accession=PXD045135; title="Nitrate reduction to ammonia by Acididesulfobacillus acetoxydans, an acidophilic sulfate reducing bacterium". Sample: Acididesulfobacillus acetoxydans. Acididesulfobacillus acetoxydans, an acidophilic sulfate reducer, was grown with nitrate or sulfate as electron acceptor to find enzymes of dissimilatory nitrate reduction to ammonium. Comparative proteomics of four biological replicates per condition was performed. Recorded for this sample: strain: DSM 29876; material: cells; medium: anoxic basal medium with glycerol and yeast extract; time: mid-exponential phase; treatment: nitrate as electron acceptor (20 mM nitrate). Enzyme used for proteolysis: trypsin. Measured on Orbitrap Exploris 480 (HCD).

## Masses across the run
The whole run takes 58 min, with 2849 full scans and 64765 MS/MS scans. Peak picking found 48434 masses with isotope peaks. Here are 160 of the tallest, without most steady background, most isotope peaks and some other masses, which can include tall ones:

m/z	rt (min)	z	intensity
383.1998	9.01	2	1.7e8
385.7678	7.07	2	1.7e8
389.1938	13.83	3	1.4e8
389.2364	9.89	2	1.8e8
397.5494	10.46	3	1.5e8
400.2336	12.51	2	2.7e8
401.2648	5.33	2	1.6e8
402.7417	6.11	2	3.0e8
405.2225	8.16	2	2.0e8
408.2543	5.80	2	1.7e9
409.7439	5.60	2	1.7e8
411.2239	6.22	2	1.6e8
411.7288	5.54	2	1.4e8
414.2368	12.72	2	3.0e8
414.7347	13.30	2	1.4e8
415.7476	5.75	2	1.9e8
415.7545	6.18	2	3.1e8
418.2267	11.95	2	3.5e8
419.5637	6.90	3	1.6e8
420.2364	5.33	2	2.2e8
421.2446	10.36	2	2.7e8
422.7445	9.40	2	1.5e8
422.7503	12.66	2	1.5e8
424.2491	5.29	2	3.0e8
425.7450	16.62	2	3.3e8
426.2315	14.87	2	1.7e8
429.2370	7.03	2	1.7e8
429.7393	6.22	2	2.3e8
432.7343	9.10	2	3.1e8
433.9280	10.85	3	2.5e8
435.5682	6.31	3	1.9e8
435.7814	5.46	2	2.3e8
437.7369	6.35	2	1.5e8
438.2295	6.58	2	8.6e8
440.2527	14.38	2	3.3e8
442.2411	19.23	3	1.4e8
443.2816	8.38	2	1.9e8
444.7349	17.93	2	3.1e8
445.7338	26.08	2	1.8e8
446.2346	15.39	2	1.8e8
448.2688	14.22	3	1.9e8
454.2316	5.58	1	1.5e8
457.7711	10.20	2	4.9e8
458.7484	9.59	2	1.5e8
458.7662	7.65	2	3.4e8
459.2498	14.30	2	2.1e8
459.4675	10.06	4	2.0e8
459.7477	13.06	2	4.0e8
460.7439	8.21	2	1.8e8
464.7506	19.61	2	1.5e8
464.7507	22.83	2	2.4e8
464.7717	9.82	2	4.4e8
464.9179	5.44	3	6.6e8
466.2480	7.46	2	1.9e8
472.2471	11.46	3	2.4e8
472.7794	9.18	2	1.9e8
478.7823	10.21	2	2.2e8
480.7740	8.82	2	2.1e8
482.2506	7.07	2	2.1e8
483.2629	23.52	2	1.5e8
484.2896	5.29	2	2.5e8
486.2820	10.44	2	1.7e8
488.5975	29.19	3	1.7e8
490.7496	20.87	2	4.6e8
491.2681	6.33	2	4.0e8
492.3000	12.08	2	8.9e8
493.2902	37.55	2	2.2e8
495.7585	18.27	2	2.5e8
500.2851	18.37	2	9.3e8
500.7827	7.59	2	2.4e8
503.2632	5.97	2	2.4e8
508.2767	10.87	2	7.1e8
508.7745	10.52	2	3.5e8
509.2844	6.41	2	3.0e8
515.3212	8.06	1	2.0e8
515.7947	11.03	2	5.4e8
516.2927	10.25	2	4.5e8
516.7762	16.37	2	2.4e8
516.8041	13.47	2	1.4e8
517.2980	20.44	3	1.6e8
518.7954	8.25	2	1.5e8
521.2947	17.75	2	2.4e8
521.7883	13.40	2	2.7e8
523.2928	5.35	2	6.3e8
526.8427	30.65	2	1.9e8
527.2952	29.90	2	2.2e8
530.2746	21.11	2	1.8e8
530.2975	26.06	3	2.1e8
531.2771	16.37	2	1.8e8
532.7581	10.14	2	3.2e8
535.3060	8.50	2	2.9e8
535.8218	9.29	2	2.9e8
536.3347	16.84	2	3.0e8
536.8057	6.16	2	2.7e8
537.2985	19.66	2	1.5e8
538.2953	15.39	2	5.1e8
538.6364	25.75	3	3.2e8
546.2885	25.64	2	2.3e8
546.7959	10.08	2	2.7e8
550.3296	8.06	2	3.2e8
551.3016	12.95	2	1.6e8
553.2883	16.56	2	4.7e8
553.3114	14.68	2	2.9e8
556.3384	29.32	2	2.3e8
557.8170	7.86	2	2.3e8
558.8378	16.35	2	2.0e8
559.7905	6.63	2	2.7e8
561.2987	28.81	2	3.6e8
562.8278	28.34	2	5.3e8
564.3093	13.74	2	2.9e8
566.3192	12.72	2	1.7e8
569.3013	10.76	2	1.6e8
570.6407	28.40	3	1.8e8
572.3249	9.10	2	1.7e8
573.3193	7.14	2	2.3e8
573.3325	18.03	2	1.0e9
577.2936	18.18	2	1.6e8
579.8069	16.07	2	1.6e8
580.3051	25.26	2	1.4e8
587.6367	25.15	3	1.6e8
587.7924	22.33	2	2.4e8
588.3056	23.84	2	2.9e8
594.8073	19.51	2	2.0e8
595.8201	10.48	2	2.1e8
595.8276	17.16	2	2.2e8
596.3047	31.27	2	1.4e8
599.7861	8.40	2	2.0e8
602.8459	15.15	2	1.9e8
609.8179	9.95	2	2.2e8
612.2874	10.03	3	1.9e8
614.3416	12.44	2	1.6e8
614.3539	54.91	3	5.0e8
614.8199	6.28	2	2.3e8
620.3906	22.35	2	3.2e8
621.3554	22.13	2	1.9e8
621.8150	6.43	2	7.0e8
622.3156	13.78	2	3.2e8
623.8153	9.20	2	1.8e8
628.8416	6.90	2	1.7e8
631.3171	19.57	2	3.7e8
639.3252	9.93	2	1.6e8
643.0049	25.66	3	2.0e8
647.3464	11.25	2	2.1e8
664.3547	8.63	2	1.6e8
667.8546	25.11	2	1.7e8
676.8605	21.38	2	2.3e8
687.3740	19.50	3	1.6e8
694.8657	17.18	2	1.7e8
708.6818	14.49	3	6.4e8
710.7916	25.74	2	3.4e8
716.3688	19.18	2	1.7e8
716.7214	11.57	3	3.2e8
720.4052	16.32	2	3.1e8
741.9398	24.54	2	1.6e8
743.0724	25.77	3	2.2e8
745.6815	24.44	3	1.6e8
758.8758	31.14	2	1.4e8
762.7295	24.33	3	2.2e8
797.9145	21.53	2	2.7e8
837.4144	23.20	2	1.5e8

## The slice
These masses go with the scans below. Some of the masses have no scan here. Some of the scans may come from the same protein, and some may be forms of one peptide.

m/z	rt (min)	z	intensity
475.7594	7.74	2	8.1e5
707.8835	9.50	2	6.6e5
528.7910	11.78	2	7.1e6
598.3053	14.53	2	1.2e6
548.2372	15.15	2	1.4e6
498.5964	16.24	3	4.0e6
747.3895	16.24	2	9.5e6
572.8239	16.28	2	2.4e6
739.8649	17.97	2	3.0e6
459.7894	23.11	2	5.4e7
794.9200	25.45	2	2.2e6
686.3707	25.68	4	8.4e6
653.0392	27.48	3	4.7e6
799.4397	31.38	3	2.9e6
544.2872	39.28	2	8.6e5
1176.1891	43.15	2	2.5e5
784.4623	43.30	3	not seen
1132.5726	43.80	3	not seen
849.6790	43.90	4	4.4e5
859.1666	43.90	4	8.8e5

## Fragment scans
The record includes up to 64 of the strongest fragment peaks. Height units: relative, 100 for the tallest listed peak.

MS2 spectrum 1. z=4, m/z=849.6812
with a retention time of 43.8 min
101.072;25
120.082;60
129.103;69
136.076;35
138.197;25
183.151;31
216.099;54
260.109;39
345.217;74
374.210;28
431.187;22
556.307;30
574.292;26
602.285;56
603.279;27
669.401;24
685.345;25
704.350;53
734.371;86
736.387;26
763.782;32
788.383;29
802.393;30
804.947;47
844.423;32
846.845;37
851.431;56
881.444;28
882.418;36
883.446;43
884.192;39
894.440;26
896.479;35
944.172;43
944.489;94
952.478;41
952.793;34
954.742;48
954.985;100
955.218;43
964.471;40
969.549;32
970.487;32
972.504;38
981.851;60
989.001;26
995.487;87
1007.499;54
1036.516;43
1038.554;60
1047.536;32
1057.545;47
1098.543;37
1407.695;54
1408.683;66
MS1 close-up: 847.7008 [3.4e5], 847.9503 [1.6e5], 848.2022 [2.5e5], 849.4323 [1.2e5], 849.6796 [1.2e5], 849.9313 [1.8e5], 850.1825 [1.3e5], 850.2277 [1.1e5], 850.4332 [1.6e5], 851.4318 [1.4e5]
Proposed peptides: {"MQWGVPGTLVLSPIYTSSAPDSLNFSSSGAPTK": "high"}
Protein: Carboxypeptidase, regulatory domain protein (DEACI_0243, A0A8S0XUP0)
Identified fragments:
* 995.487 = y10
* 734.371 = y8
* 345.217 = y3
* 129.103 = y1-H2O
* 120.082 = imm. F
* 602.285 = b5
* 216.099 = int. SGA
* 1407.695 = y14
* 704.350 = y14 2+
* 952.478 = b9-H2O
* 260.109 = b2
* 1098.543 = y22-H2O 2+
* 136.076 = imm. Y
* 970.487 = b9
* 881.444 = y9
* 374.210 = int. PIY
* 101.072 = imm. Q

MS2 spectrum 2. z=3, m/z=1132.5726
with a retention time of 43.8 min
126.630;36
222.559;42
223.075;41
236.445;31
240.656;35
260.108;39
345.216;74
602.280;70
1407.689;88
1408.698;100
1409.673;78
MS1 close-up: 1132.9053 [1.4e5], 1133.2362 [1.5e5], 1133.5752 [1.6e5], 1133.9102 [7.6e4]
The same neutral mass as scan 1, in a different charge state and at about the same time. Shared peaks include that scan's b2, b5, y3 and y14.
Proposed peptides: {"MQWGVPGTLVLSPIYTSSAPDSLNFSSSGAPTK": "low"}
Protein: Carboxypeptidase, regulatory domain protein (DEACI_0243, A0A8S0XUP0), if the peptide is right
Identified fragments:
* 1408.698 = y14 M+1
* 1407.689 = y14
* 345.216 = y3
* 602.280 = b5
* 260.108 = b2

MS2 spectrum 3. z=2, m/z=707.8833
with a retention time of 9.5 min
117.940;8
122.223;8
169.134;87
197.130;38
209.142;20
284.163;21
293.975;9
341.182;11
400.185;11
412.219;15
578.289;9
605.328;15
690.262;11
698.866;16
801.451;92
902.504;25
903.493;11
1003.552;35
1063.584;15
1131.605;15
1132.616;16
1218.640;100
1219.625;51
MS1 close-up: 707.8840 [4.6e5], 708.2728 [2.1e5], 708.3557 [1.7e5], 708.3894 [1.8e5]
Proposed peptides: {"PVSGATTPVSGQSVK": "very high"}
Protein: Carboxypeptidase, regulatory domain protein (DEACI_0243, A0A8S0XUP0)
Identified fragments:
* 1218.640 = y13
* 801.451 = y8
* 169.134 = a2
* 197.130 = b2
* 1003.552 = y10
* 902.504 = y9
* 284.163 = b3
* 1132.616 = y12 M+1
* 698.866 = precursor-H2O 2+
* 412.219 = b5
* 1131.605 = y12
* 605.328 = y6
* 341.182 = b4

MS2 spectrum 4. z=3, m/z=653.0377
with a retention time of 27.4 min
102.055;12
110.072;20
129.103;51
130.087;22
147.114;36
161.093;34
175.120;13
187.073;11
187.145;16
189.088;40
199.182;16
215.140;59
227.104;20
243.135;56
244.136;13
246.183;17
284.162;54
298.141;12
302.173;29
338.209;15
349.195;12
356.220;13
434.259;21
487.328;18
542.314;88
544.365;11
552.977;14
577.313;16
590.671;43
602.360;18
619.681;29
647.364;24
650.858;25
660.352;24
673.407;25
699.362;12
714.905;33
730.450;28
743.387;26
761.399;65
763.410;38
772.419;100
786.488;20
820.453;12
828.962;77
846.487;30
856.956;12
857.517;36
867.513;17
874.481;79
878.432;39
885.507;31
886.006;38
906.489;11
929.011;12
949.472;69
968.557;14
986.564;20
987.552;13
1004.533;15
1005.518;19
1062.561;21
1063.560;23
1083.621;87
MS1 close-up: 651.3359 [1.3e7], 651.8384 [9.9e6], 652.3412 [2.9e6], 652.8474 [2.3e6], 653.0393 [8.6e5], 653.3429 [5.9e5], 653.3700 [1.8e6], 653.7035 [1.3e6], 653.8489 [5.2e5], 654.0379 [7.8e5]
Proposed peptides: {"RFVAGETLPEALEQIKR": "very high"}
Protein: proline dehydrogenase (DEACI_1913, A0A8S0W7X8)
Identified fragments:
* 542.314 = y9 2+
* 1083.621 = y9
* 874.481 = b8
* 761.399 = b7
* 857.517 = y7
* 846.487 = a8
* 743.387 = b7-H2O
* 673.407 = y5
* 647.364 = precursor-NH3 3+
* 660.352 = b6
* 986.564 = y8
* 786.488 = y6
* 577.313 = b11-H2O 2+
* 968.557 = y8-H2O
* 175.120 = y1
* 298.141 = int. PEA
* 102.055 = imm. E
* 544.365 = y4
Likely interfering peptide: ELIADSVEVMAK, 2+, precursor 652.85. Ions: y1 147.114, b2 243.135, y3 349.195, b3 356.220, y7 763.410, y8 878.432, y9 949.472, y10 1062.561

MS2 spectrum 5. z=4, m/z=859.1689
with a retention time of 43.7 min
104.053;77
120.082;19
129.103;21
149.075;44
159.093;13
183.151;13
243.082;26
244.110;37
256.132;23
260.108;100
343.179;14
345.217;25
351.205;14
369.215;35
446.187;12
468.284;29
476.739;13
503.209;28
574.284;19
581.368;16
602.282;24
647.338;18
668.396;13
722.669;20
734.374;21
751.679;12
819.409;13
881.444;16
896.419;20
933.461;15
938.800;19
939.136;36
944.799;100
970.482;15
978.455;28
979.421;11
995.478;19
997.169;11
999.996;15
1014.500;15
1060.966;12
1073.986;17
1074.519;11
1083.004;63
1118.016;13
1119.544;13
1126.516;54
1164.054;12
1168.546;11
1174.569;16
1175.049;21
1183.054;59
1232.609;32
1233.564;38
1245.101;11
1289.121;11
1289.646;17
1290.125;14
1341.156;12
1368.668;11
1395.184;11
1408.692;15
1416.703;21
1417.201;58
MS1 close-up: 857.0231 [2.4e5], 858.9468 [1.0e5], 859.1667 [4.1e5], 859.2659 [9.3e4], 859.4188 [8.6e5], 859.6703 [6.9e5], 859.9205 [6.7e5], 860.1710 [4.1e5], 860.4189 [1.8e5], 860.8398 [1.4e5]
Proposed peptides: {"MQWGVPGTLVLSPIYTSSAPDSLNFSSSGAPTK, carrying a potassium ion in place of a proton (+37.956 Da) at an undetermined site": "low"}
Protein: Carboxypeptidase, regulatory domain protein (DEACI_0243, A0A8S0XUP0), if the peptide is right
Identified fragments:
* 260.108 = b2
* 104.053 = imm. M
* 1083.004 = y21 2+
* 1183.054 = y23 2+
* 1417.201 = y28 2+ M+1
* 1126.516 = y22 2+
* 244.110 = int. WG
* 369.215 = int. PGTL
* 1232.609 = y24 2+
* 468.284 = int. PGTLV
* 978.455 = y10-NH3
* 503.209 = b4
* 243.082 = b2-NH3
* 345.217 = y3
* 602.282 = b5
* 256.132 = int. PGT
* 129.103 = y1-H2O
* 1416.703 = y28 2+
* 734.374 = y8
* 574.284 = a5
* 995.478 = y10
* 120.082 = imm. F
* 647.338 = y7
* 1073.986 = y21-H2O 2+
* 881.444 = y9
* 581.368 = int. PGTLVL
* 970.482 = b9
* 343.179 = int. WGV
* 1118.016 = y22-NH3 2+
* 159.093 = imm. W
* 446.187 = b3
* 1289.121 = y25 2+

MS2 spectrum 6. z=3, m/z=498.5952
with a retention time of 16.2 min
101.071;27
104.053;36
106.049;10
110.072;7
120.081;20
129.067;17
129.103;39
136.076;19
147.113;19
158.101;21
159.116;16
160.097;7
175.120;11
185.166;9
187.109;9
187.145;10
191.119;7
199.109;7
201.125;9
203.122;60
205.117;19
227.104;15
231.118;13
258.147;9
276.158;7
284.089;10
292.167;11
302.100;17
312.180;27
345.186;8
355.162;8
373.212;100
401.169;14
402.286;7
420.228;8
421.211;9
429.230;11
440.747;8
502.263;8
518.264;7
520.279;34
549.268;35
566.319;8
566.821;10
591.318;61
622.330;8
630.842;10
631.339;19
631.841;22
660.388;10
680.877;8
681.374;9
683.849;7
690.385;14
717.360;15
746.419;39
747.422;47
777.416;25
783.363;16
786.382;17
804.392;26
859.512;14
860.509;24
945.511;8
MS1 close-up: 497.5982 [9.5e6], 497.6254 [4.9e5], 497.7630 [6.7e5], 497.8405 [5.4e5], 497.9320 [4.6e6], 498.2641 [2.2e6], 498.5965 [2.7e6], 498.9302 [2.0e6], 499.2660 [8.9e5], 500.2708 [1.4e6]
Proposed peptides: {"GAYKEPASVAFPEK": "very high"}
Protein: proline dehydrogenase (DEACI_1913, A0A8S0W7X8)
Identified fragments:
* 373.212 = y3
* 591.318 = y5
* 129.103 = y1-H2O
* 549.268 = b5
* 520.279 = y4
* 101.071 = a2
* 804.392 = b8
* 777.416 = y7
* 120.081 = imm. F
* 147.113 = y1
* 136.076 = imm. Y
* 786.382 = b8-H2O
* 129.067 = b2
* 227.104 = int. EP
* 717.360 = b7
* 690.385 = y6
* 292.167 = int. YK
* 421.211 = int. YKE
* 258.147 = y2-H2O
* 187.109 = y3 2+
* 945.511 = y9
* 420.228 = b4
* 502.263 = y4-H2O
* 276.158 = y2
* 518.264 = int. YKEP
* 199.109 = int. EP-CO

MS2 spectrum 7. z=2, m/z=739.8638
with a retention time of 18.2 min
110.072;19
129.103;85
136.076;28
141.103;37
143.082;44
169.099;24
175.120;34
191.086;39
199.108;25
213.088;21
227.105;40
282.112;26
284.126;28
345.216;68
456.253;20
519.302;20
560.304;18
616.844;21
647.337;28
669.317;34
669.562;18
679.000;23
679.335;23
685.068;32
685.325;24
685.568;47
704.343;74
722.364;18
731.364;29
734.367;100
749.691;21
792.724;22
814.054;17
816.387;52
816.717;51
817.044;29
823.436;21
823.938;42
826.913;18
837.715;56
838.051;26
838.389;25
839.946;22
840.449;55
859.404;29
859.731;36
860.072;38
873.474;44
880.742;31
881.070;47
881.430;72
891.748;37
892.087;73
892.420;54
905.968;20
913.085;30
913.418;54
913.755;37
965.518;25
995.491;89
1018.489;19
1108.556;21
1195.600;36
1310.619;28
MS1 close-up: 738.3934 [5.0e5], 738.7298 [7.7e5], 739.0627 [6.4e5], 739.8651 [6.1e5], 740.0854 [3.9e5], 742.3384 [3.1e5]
Relative to scan 1, this peptide measures about 1916.98 Da lighter. Shared peaks include scan 1's y3, y8, y9, y10 and y14 2+.
Proposed peptides: {"APDSLNFSSSGAPTK": "very high"}
Protein: Carboxypeptidase, regulatory domain protein (DEACI_0243, A0A8S0XUP0)
Identified fragments:
* 734.367 = y8
* 995.491 = y10
* 129.103 = y1-H2O
* 704.343 = y14 2+
* 881.430 = y9
* 345.216 = y3
* 141.103 = a2
* 1195.600 = y12
* 647.337 = y7
* 1310.619 = y13
* 284.126 = b3
* 169.099 = b2
* 1108.556 = y11
* 456.253 = y5-NH3
* 560.304 = y6

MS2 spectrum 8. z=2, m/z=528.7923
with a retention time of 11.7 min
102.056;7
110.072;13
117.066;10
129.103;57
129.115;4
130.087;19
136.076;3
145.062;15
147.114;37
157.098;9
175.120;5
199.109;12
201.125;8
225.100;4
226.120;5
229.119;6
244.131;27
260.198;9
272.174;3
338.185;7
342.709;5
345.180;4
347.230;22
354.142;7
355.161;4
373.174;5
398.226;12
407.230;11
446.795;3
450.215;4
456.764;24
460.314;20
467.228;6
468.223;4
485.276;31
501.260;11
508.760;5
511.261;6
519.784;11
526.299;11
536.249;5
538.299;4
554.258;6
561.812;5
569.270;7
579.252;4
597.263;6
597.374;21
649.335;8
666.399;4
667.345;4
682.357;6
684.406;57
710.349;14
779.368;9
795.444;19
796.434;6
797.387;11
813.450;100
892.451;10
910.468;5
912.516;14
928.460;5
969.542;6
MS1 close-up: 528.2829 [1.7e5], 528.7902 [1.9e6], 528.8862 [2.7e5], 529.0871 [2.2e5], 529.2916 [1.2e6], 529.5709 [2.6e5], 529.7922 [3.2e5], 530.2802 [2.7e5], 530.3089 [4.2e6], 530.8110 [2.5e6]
Proposed peptides: {"SGVESHLSLK": "very high"}
Protein: proline dehydrogenase (DEACI_1913, A0A8S0W7X8)
Identified fragments:
* 813.450 = y7
* 684.406 = y6
* 129.103 = y1-H2O
* 147.114 = y1
* 485.276 = y9 2+
* 244.131 = b3
* 456.764 = y8 2+
* 347.230 = y3
* 597.374 = y5
* 460.314 = y4
* 130.087 = y1-NH3
* 795.444 = y7-H2O
* 145.062 = b2
* 710.349 = b7
* 912.516 = y8
* 110.072 = imm. H
* 398.226 = y7-H2O 2+
* 407.230 = y7 2+
* 797.387 = b8
* 519.784 = precursor-H2O 2+
* 117.066 = a2
* 892.451 = b9-H2O
* 260.198 = y2
* 157.098 = int. GV
* 779.368 = b8-H2O
* 201.125 = int. LS
* 102.056 = imm. E
* 569.270 = a6
* 338.185 = int. SHL
* 354.142 = int. ESH
* 597.263 = b6
* 969.542 = y9
* 467.228 = int. ESHL
* 682.357 = a7
* 229.119 = int. VE
* 226.120 = b3-H2O
* 910.468 = b9
* 373.174 = b4
* 342.709 = y6 2+
* 666.399 = y6-H2O
* 355.161 = b4-H2O
* 579.252 = b6-H2O
* 225.100 = int. SH
* 345.180 = a4

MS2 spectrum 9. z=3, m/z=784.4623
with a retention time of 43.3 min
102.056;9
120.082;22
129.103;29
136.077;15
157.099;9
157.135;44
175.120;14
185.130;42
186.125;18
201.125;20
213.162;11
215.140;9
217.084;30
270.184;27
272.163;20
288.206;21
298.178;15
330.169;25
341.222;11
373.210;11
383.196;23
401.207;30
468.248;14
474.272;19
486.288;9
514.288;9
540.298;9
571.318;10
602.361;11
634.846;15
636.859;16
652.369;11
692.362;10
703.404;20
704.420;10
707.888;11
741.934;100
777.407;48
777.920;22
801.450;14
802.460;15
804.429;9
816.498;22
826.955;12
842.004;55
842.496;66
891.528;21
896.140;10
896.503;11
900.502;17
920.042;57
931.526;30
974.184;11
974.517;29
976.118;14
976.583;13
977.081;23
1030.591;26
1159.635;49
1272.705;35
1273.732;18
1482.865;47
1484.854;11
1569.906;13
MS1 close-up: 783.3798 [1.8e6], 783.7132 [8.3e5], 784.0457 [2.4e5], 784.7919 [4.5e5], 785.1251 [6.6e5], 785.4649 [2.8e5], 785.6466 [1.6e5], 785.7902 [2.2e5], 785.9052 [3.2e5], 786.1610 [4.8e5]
Proposed peptides: {"GLVAVVATLLPVSGATTPVSGQSVK": "low"}
Protein: Carboxypeptidase, regulatory domain protein (DEACI_0243, A0A8S0XUP0), if the peptide is right
Identified fragments:
* 129.103 = y1-H2O
* 270.184 = b3
* 801.450 = y8
* 707.888 = y15 2+
* 341.222 = b4
Likely interfering peptide: ALSELGVLSPLLEVDLTKGEIR, 3+, precursor 784.79. Ions: y1 175.120, b2 185.130, b3 272.163, y2 288.206, b5 514.288, y5 602.361, y7 816.498, y8 931.526, y9 1030.591, y10 1159.635

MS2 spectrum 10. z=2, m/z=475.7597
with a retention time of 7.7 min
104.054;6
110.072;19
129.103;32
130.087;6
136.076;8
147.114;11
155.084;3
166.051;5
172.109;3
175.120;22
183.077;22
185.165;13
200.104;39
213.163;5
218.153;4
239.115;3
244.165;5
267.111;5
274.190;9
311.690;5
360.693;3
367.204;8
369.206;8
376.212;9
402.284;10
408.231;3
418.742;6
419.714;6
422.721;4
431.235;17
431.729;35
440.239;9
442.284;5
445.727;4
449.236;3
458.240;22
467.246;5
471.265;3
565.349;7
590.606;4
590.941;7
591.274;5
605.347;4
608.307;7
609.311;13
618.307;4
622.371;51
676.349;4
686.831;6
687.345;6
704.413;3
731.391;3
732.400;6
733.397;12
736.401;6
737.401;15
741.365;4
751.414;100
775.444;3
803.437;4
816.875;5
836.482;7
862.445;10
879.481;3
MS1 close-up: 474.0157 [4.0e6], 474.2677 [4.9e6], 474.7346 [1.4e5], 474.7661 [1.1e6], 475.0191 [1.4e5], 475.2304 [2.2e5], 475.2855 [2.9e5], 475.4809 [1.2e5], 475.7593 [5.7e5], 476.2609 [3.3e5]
Proposed peptides: {"AQEGYKVR": "very high"}
Protein: proline dehydrogenase (DEACI_1913, A0A8S0W7X8)
Identified fragments:
* 751.414 = y6
* 622.371 = y5
* 200.104 = b2
* 431.729 = y7-NH3 2+
* 183.077 = b2-NH3
* 175.120 = y1
* 431.235 = y7-H2O 2+
* 733.397 = y6-H2O
* 402.284 = y3
* 862.445 = y7-NH3
* 376.212 = y6 2+
* 440.239 = y7 2+
* 274.190 = y2
* 367.204 = y6-H2O 2+
* 136.076 = imm. Y
* 565.349 = y4
* 467.246 = precursor-NH3 2+
* 311.690 = y5 2+
* 605.347 = y5-NH3
* 879.481 = y7
* 172.109 = a2

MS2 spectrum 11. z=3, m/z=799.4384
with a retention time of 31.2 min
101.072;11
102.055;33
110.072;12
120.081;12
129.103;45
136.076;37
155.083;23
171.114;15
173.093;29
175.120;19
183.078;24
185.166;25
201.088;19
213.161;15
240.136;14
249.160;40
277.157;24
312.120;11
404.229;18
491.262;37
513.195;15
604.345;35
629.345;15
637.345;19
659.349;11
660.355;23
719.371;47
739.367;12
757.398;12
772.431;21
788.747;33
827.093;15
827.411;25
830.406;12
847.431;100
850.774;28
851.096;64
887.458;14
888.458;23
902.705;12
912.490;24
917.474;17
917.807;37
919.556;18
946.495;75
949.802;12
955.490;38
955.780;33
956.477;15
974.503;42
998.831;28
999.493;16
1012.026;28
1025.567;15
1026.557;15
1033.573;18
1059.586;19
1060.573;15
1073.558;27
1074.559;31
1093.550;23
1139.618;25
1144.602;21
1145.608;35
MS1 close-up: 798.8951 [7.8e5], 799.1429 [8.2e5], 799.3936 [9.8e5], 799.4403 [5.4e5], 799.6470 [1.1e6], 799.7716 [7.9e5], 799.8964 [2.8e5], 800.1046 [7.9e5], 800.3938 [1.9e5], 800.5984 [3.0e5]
Proposed peptides: {"IYGSKTYVLGGPTLVQDISGATR": "very high"}
Protein: Carboxypeptidase, regulatory domain protein (DEACI_0243, A0A8S0XUP0)
Identified fragments:
* 847.431 = y8
* 946.495 = y9
* 719.371 = y7
* 249.160 = a2
* 136.076 = imm. Y
* 491.262 = y5
* 604.345 = y6
* 1139.618 = b11
* 277.157 = b2
* 912.490 = b8
* 660.355 = b13-H2O 2+
* 888.458 = b17-NH3 2+
* 1059.586 = y10
* 175.120 = y1
* 404.229 = y4
* 1060.573 = y21 2+
* 1025.567 = b9
* 629.345 = y12 2+
* 830.406 = y8-NH3
* 101.072 = imm. Q
Likely interfering peptide: EAENSLADYRAQLSDQEKAVSDLQENLR, 4+, precursor 798.90. Ions: b2 201.088, y5 659.349, y6 772.431, y7 887.458, y8 974.503, y9 1073.558, y10 1144.602

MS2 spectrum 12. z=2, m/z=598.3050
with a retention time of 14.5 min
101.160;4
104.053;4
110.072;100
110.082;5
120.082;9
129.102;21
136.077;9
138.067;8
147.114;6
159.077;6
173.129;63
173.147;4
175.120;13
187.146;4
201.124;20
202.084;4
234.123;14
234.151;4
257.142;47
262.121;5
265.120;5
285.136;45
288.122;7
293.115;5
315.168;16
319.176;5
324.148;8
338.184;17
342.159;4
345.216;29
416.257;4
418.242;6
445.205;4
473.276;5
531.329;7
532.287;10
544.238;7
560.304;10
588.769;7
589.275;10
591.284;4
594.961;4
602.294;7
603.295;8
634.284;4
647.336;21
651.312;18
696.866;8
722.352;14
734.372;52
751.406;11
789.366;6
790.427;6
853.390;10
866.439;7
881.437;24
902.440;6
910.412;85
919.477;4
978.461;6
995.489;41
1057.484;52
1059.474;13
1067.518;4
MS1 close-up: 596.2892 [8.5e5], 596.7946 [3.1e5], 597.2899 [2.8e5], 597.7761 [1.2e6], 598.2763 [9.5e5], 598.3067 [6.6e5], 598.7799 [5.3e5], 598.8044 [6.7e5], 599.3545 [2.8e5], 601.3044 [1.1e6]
Compared with scan 7, the neutral mass is about 283.12 Da lighter. The peaks in common include scan 7's y3, y6, y7, y8, y9 and y10.
Proposed peptides: {"SLNFSSSGAPTK": "very high"}
Protein: Carboxypeptidase, regulatory domain protein (DEACI_0243, A0A8S0XUP0)
Identified fragments:
* 173.129 = a2
* 734.372 = y8
* 995.489 = y10
* 345.216 = y3
* 881.437 = y9
* 647.336 = y7
* 129.102 = y1-H2O
* 201.124 = b2
* 315.168 = b3
* 560.304 = y6
* 120.082 = imm. F
* 147.114 = y1
* 978.461 = y10-NH3
* 473.276 = y5
* 445.205 = b4-NH3
* 416.257 = y4

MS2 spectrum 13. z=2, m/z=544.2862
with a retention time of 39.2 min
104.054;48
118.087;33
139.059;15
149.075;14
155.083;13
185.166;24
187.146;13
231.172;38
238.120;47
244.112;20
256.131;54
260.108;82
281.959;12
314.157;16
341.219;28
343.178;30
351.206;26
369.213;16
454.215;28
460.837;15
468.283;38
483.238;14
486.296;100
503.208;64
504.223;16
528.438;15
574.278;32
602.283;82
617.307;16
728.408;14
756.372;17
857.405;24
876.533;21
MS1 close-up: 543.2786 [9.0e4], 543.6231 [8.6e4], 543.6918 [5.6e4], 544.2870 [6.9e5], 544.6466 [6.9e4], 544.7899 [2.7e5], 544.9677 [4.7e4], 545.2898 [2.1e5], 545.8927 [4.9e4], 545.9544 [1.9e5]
Proposed peptides: {"MQWGVPGTLV": "very high"}
Protein: Carboxypeptidase, regulatory domain protein (DEACI_0243, A0A8S0XUP0)
Identified fragments:
* 486.296 = y5
* 260.108 = b2
* 602.283 = b5
* 503.208 = b4
* 256.131 = int. PGT
* 104.054 = imm. M
* 238.120 = int. PGT-H2O
* 468.283 = y5-H2O
* 231.172 = y2
* 118.087 = y1
* 343.178 = int. WGV
* 857.405 = b8
* 244.112 = int. WG
* 369.213 = int. PGTL
* 155.083 = int. PG

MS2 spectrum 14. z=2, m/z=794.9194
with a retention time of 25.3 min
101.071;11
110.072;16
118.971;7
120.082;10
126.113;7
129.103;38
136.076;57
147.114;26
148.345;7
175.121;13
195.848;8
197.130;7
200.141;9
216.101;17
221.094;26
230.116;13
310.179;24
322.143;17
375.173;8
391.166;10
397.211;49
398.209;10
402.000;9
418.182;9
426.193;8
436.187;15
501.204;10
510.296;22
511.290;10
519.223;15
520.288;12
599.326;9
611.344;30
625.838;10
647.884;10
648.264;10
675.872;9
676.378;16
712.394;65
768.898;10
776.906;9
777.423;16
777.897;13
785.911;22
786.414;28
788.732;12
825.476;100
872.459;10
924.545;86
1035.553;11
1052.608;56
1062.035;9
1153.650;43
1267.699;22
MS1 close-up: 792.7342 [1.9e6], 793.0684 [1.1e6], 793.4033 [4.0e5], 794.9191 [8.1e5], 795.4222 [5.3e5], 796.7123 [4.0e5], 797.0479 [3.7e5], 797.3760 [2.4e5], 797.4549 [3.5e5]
Proposed peptides: {"YGTNTQVLTTLSYK": "very high"}
Protein: Carboxypeptidase, regulatory domain protein (DEACI_0243, A0A8S0XUP0)
Identified fragments:
* 825.476 = y7
* 924.545 = y8
* 712.394 = y6
* 136.076 = imm. Y
* 1052.608 = y9
* 397.211 = y3
* 1153.650 = y10
* 129.103 = y1-H2O
* 611.344 = y5
* 786.414 = precursor-NH3 2+
* 147.114 = y1
* 221.094 = b2
* 310.179 = y2
* 1267.699 = y11
* 785.911 = precursor-H2O 2+
* 510.296 = y4
* 322.143 = b3
* 216.101 = int. TN
* 519.223 = b5-H2O
* 436.187 = b4
* 230.116 = int. TQ
* 101.071 = imm. Q
* 625.838 = y11-NH3 2+
* 648.264 = b6-NH3
* 675.872 = y12-H2O 2+

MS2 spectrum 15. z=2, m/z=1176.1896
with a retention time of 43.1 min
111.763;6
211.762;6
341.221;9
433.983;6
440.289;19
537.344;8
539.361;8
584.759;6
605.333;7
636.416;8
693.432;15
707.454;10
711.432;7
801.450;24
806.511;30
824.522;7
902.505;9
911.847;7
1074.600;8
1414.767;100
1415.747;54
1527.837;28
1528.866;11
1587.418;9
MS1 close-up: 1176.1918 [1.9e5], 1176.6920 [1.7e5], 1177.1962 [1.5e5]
Against scan 3, the neutral mass is about 936.61 Da heavier. The peaks in common include that scan's y6, y8 and y9.
Proposed peptides: {"GLVAVVATLLPVSGATTPVSGQSVK": "high"}
Protein: Carboxypeptidase, regulatory domain protein (DEACI_0243, A0A8S0XUP0)
Identified fragments:
* 1414.767 = y15
* 806.511 = b9-H2O
* 1527.837 = y16
* 801.450 = y8
* 440.289 = b5
* 693.432 = b8-H2O
* 341.221 = b4
* 902.505 = y9
* 539.361 = b6
* 1074.600 = y11
* 824.522 = b9
* 711.432 = b8
* 605.333 = y6

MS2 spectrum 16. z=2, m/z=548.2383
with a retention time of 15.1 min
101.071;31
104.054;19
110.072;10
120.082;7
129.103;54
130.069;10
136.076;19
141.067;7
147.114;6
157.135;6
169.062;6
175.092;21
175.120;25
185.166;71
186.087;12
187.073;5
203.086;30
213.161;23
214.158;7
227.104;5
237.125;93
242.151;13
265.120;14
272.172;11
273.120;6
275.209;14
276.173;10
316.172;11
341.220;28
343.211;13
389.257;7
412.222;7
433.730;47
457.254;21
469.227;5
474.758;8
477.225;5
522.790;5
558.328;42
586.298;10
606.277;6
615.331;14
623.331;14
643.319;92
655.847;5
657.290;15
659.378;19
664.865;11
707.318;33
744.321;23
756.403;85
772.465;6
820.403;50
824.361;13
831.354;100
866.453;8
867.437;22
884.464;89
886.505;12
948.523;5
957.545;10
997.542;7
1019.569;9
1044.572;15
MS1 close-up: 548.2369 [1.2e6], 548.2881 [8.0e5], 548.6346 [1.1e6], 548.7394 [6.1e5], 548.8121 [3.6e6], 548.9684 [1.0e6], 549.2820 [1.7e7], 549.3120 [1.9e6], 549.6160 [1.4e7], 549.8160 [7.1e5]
Proposed peptides: {"TYSSGMYMR": "very high"}
Protein: ABC transporter (DEACI_0198, A0A8S0WDU9)
Identified fragments:
* 831.354 = y7
* 237.125 = a2
* 175.120 = y1
* 744.321 = y6
* 136.076 = imm. Y
* 104.054 = imm. M
* 657.290 = y5
* 265.120 = b2
* 469.227 = y3
Likely interfering peptide: MAIVGQSANLTPADKK, 3+, precursor 548.63. Ions: y1 147.114, b2 203.086, y2 275.209, b3 316.172, y5 558.328, y6 659.378, y7 772.465, y8 886.505, y9 957.545, y10 1044.572

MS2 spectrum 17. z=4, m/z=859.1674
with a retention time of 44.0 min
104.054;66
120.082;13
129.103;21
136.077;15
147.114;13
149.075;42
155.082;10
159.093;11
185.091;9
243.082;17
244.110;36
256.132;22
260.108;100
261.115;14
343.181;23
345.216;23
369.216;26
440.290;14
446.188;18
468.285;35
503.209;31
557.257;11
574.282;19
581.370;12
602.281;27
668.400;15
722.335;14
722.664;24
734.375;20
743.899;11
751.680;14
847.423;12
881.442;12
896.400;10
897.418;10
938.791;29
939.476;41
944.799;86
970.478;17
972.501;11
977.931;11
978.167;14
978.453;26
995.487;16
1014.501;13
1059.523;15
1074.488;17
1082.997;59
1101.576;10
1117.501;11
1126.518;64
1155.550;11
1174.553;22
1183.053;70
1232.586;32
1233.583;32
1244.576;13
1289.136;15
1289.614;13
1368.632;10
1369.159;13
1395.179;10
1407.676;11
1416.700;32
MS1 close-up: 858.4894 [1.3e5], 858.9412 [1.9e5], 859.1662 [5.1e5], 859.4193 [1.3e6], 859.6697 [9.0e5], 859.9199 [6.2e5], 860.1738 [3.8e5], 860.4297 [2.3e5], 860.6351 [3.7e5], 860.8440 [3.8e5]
Compared with scan 1, the neutral mass is about 37.94 Da heavier. The peaks in common include that scan's b2, b5, b9, y3, y8, y9 and y10.
Proposed peptides: {"MQWGVPGTLVLSPIYTSSAPDSLNFSSSGAPTK and a calcium ion in place of two protons (+37.947 Da), position not fixed by the fragments": "high"}
Protein: Carboxypeptidase, regulatory domain protein (DEACI_0243, A0A8S0XUP0)
Identified fragments:
* 260.108 = b2
* 1183.053 = y23 2+
* 104.054 = imm. M
* 1126.518 = y22 2+
* 1082.997 = y21 2+
* 244.110 = int. WG
* 468.285 = int. PGTLV
* 1416.700 = y28 2+
* 1232.586 = y24 2+
* 503.209 = b4
* 602.281 = b5
* 369.216 = int. PGTL
* 978.453 = y10-NH3
* 343.181 = int. WGV
* 345.216 = y3
* 256.132 = int. PGT
* 1174.553 = y23-NH3 2+
* 129.103 = y1-H2O
* 734.375 = y8
* 574.282 = a5
* 446.188 = b3
* 1074.488 = y21-NH3 2+
* 970.478 = b9
* 243.082 = b2-NH3
* 995.487 = y10
* 136.077 = imm. Y
* 1289.136 = y25 2+
* 120.082 = imm. F
* 147.114 = y1
* 881.442 = y9
* 581.370 = int. PGTLVL
* 1117.501 = y22-H2O 2+
* 1407.676 = y28-H2O 2+
* 977.931 = y19 2+
* 159.093 = imm. W
* 155.082 = int. PG
* 896.400 = y18 2+

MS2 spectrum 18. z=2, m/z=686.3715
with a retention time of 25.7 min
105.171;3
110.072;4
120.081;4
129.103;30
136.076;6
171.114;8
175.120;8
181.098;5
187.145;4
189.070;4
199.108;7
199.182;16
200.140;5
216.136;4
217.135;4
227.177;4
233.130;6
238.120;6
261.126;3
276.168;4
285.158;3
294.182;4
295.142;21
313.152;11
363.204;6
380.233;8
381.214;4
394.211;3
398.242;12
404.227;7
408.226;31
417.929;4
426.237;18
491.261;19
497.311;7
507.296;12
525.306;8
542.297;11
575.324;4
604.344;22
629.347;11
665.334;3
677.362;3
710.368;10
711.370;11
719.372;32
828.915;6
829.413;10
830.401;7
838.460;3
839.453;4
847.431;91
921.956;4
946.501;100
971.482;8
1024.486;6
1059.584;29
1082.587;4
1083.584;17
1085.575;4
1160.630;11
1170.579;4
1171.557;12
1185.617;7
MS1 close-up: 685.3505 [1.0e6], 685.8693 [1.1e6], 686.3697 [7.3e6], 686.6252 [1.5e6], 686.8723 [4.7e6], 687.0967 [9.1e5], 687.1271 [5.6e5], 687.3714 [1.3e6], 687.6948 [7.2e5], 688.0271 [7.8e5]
Against scan 11, this peptide measures about 1024.56 Da lighter. The peaks in common include scan 11's y4, y5, y6, y7, y8, y9, y10 and y12 2+.
Proposed peptides: {"GGPTLVQDISGATR": "very high"}
Protein: Carboxypeptidase, regulatory domain protein (DEACI_0243, A0A8S0XUP0)
Identified fragments:
* 946.501 = y9
* 847.431 = y8
* 719.372 = y7
* 408.226 = b5-H2O
* 1059.584 = y10
* 604.344 = y6
* 295.142 = b4-H2O
* 491.261 = y5
* 426.237 = b5
* 398.242 = a5
* 507.296 = b6-H2O
* 629.347 = y12 2+
* 313.152 = b4
* 1160.630 = y11
* 829.413 = y8-H2O
* 525.306 = b6
* 175.120 = y1
* 171.114 = int. PT-CO
* 830.401 = y8-NH3
* 199.108 = int. PT
* 404.227 = y4
* 497.311 = a6
* 181.098 = int. PT-H2O
* 276.168 = y2
* 677.362 = precursor-H2O 2+
* 285.158 = a4

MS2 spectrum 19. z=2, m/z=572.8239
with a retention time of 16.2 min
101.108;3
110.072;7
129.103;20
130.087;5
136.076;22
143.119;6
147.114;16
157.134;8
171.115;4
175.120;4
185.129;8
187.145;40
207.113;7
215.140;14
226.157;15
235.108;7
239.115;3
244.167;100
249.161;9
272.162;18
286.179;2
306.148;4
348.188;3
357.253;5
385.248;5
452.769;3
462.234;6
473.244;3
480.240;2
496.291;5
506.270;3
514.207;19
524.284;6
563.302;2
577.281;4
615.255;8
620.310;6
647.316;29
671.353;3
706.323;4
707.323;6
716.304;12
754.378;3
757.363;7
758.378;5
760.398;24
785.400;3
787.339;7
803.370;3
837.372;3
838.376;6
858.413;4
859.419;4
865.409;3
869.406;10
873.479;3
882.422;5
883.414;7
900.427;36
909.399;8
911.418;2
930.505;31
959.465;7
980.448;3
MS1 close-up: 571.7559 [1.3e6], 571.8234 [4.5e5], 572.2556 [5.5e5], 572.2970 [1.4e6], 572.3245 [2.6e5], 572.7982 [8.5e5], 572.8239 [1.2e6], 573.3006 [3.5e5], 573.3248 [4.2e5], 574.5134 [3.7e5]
Proposed peptides: {"TLGLIGQNGSGK": "very high"}
Protein: ABC transporter (DEACI_0198, A0A8S0WDU9)
Identified fragments:
* 244.167 = a3
* 187.145 = a2
* 930.505 = y10
* 647.316 = y7
* 760.398 = y8
* 129.103 = y1-H2O
* 272.162 = b3
* 147.114 = y1
* 215.140 = b2
* 143.119 = int. LG-CO
* 462.234 = y5
* 357.253 = a4
* 130.087 = y1-NH3
* 385.248 = b4
* 171.115 = int. LG
* 873.479 = y9
* 101.108 = imm. K
* 348.188 = y4

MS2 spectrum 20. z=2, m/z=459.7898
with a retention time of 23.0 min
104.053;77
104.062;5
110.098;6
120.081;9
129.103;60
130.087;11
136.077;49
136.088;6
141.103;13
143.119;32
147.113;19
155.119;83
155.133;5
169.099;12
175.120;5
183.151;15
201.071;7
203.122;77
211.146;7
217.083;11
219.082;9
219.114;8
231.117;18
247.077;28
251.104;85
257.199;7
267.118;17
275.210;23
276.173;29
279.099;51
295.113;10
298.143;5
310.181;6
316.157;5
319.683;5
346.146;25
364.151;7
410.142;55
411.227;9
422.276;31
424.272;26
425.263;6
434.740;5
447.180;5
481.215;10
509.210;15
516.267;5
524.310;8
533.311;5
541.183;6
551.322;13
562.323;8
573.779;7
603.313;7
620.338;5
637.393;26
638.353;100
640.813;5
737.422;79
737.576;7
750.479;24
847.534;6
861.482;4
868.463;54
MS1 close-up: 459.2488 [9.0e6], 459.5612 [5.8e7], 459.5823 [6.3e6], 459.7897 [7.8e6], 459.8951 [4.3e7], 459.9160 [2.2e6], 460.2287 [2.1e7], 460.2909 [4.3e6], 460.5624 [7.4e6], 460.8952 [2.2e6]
Proposed peptides: {"APILLTYK": "very high"}
Protein: Carboxypeptidase, regulatory domain protein (DEACI_0243, A0A8S0XUP0)
Identified fragments:
* 129.103 = y1-H2O
* 136.077 = imm. Y
* 637.393 = y5
* 424.272 = y7 2+
* 750.479 = y6
* 147.113 = y1
* 141.103 = a2
* 169.099 = b2
* 130.087 = y1-NH3
* 411.227 = y3
* 524.310 = y4
* 310.181 = y2
* 847.534 = y7
Likely interfering peptide: VMDYMVSEFKK, 3+, precursor 459.56. Ions: b2 231.117, y2 275.210, b3 346.146, y3 422.276, b4 509.210, y4 551.322, y5 638.353, y6 737.422, y7 868.463

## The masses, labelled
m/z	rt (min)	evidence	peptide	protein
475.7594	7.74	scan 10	AQEGYKVR	proline dehydrogenase (A0A8S0W7X8)
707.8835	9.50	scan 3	PVSGATTPVSGQSVK	Carboxypeptidase, regulatory domain protein (A0A8S0XUP0)
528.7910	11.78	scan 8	SGVESHLSLK	proline dehydrogenase (A0A8S0W7X8)
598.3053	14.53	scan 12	SLNFSSSGAPTK	Carboxypeptidase, regulatory domain protein (A0A8S0XUP0)
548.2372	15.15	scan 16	TYSSGMYMR	ABC transporter (A0A8S0WDU9)
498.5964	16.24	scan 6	GAYKEPASVAFPEK	proline dehydrogenase (A0A8S0W7X8)
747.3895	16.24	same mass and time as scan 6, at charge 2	GAYKEPASVAFPEK	proline dehydrogenase (A0A8S0W7X8)
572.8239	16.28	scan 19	TLGLIGQNGSGK	ABC transporter (A0A8S0WDU9)
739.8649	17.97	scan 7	APDSLNFSSSGAPTK	Carboxypeptidase, regulatory domain protein (A0A8S0XUP0)
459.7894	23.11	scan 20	APILLTYK	Carboxypeptidase, regulatory domain protein (A0A8S0XUP0)
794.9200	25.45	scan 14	YGTNTQVLTTLSYK	Carboxypeptidase, regulatory domain protein (A0A8S0XUP0)
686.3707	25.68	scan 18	GGPTLVQDISGATR	Carboxypeptidase, regulatory domain protein (A0A8S0XUP0)
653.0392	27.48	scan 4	RFVAGETLPEALEQIKR	proline dehydrogenase (A0A8S0W7X8)
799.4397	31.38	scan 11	IYGSKTYVLGGPTLVQDISGATR	Carboxypeptidase, regulatory domain protein (A0A8S0XUP0)
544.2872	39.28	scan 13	MQWGVPGTLV	Carboxypeptidase, regulatory domain protein (A0A8S0XUP0)
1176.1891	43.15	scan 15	GLVAVVATLLPVSGATTPVSGQSVK	Carboxypeptidase, regulatory domain protein (A0A8S0XUP0)
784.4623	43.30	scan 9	GLVAVVATLLPVSGATTPVSGQSVK (uncertain)	Carboxypeptidase, regulatory domain protein (A0A8S0XUP0), if the peptide is right
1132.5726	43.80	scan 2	MQWGVPGTLVLSPIYTSSAPDSLNFSSSGAPTK (uncertain)	Carboxypeptidase, regulatory domain protein (A0A8S0XUP0), if the peptide is right
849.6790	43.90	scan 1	MQWGVPGTLVLSPIYTSSAPDSLNFSSSGAPTK	Carboxypeptidase, regulatory domain protein (A0A8S0XUP0)
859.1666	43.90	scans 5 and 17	MQWGVPGTLVLSPIYTSSAPDSLNFSSSGAPTK + a calcium ion in place of two protons (+37.947 Da) (site open)	Carboxypeptidase, regulatory domain protein (A0A8S0XUP0)

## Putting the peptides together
- Scans 1, 3, 7, 11, 12, 13, 14, 15, 17, 18 and 20: 10 peptides of Carboxypeptidase, regulatory domain protein (DEACI_0243, A0A8S0XUP0). These scans cover residues 85-92, 198-220, 227-240 and 458-515 of its 1432 residues. Scans 2, 5 and 9 may belong here too.
- Scans 4, 6, 8 and 10: 4 peptides of proline dehydrogenase (DEACI_1913, A0A8S0W7X8). These scans cover residues 32-48, 88-97, 182-195 and 260-267 of its 301 residues.
- Scans 16 and 19: 2 peptides of ABC transporter (DEACI_0198, A0A8S0WDU9). These scans cover residues 54-65 and 146-154 of its 443 residues.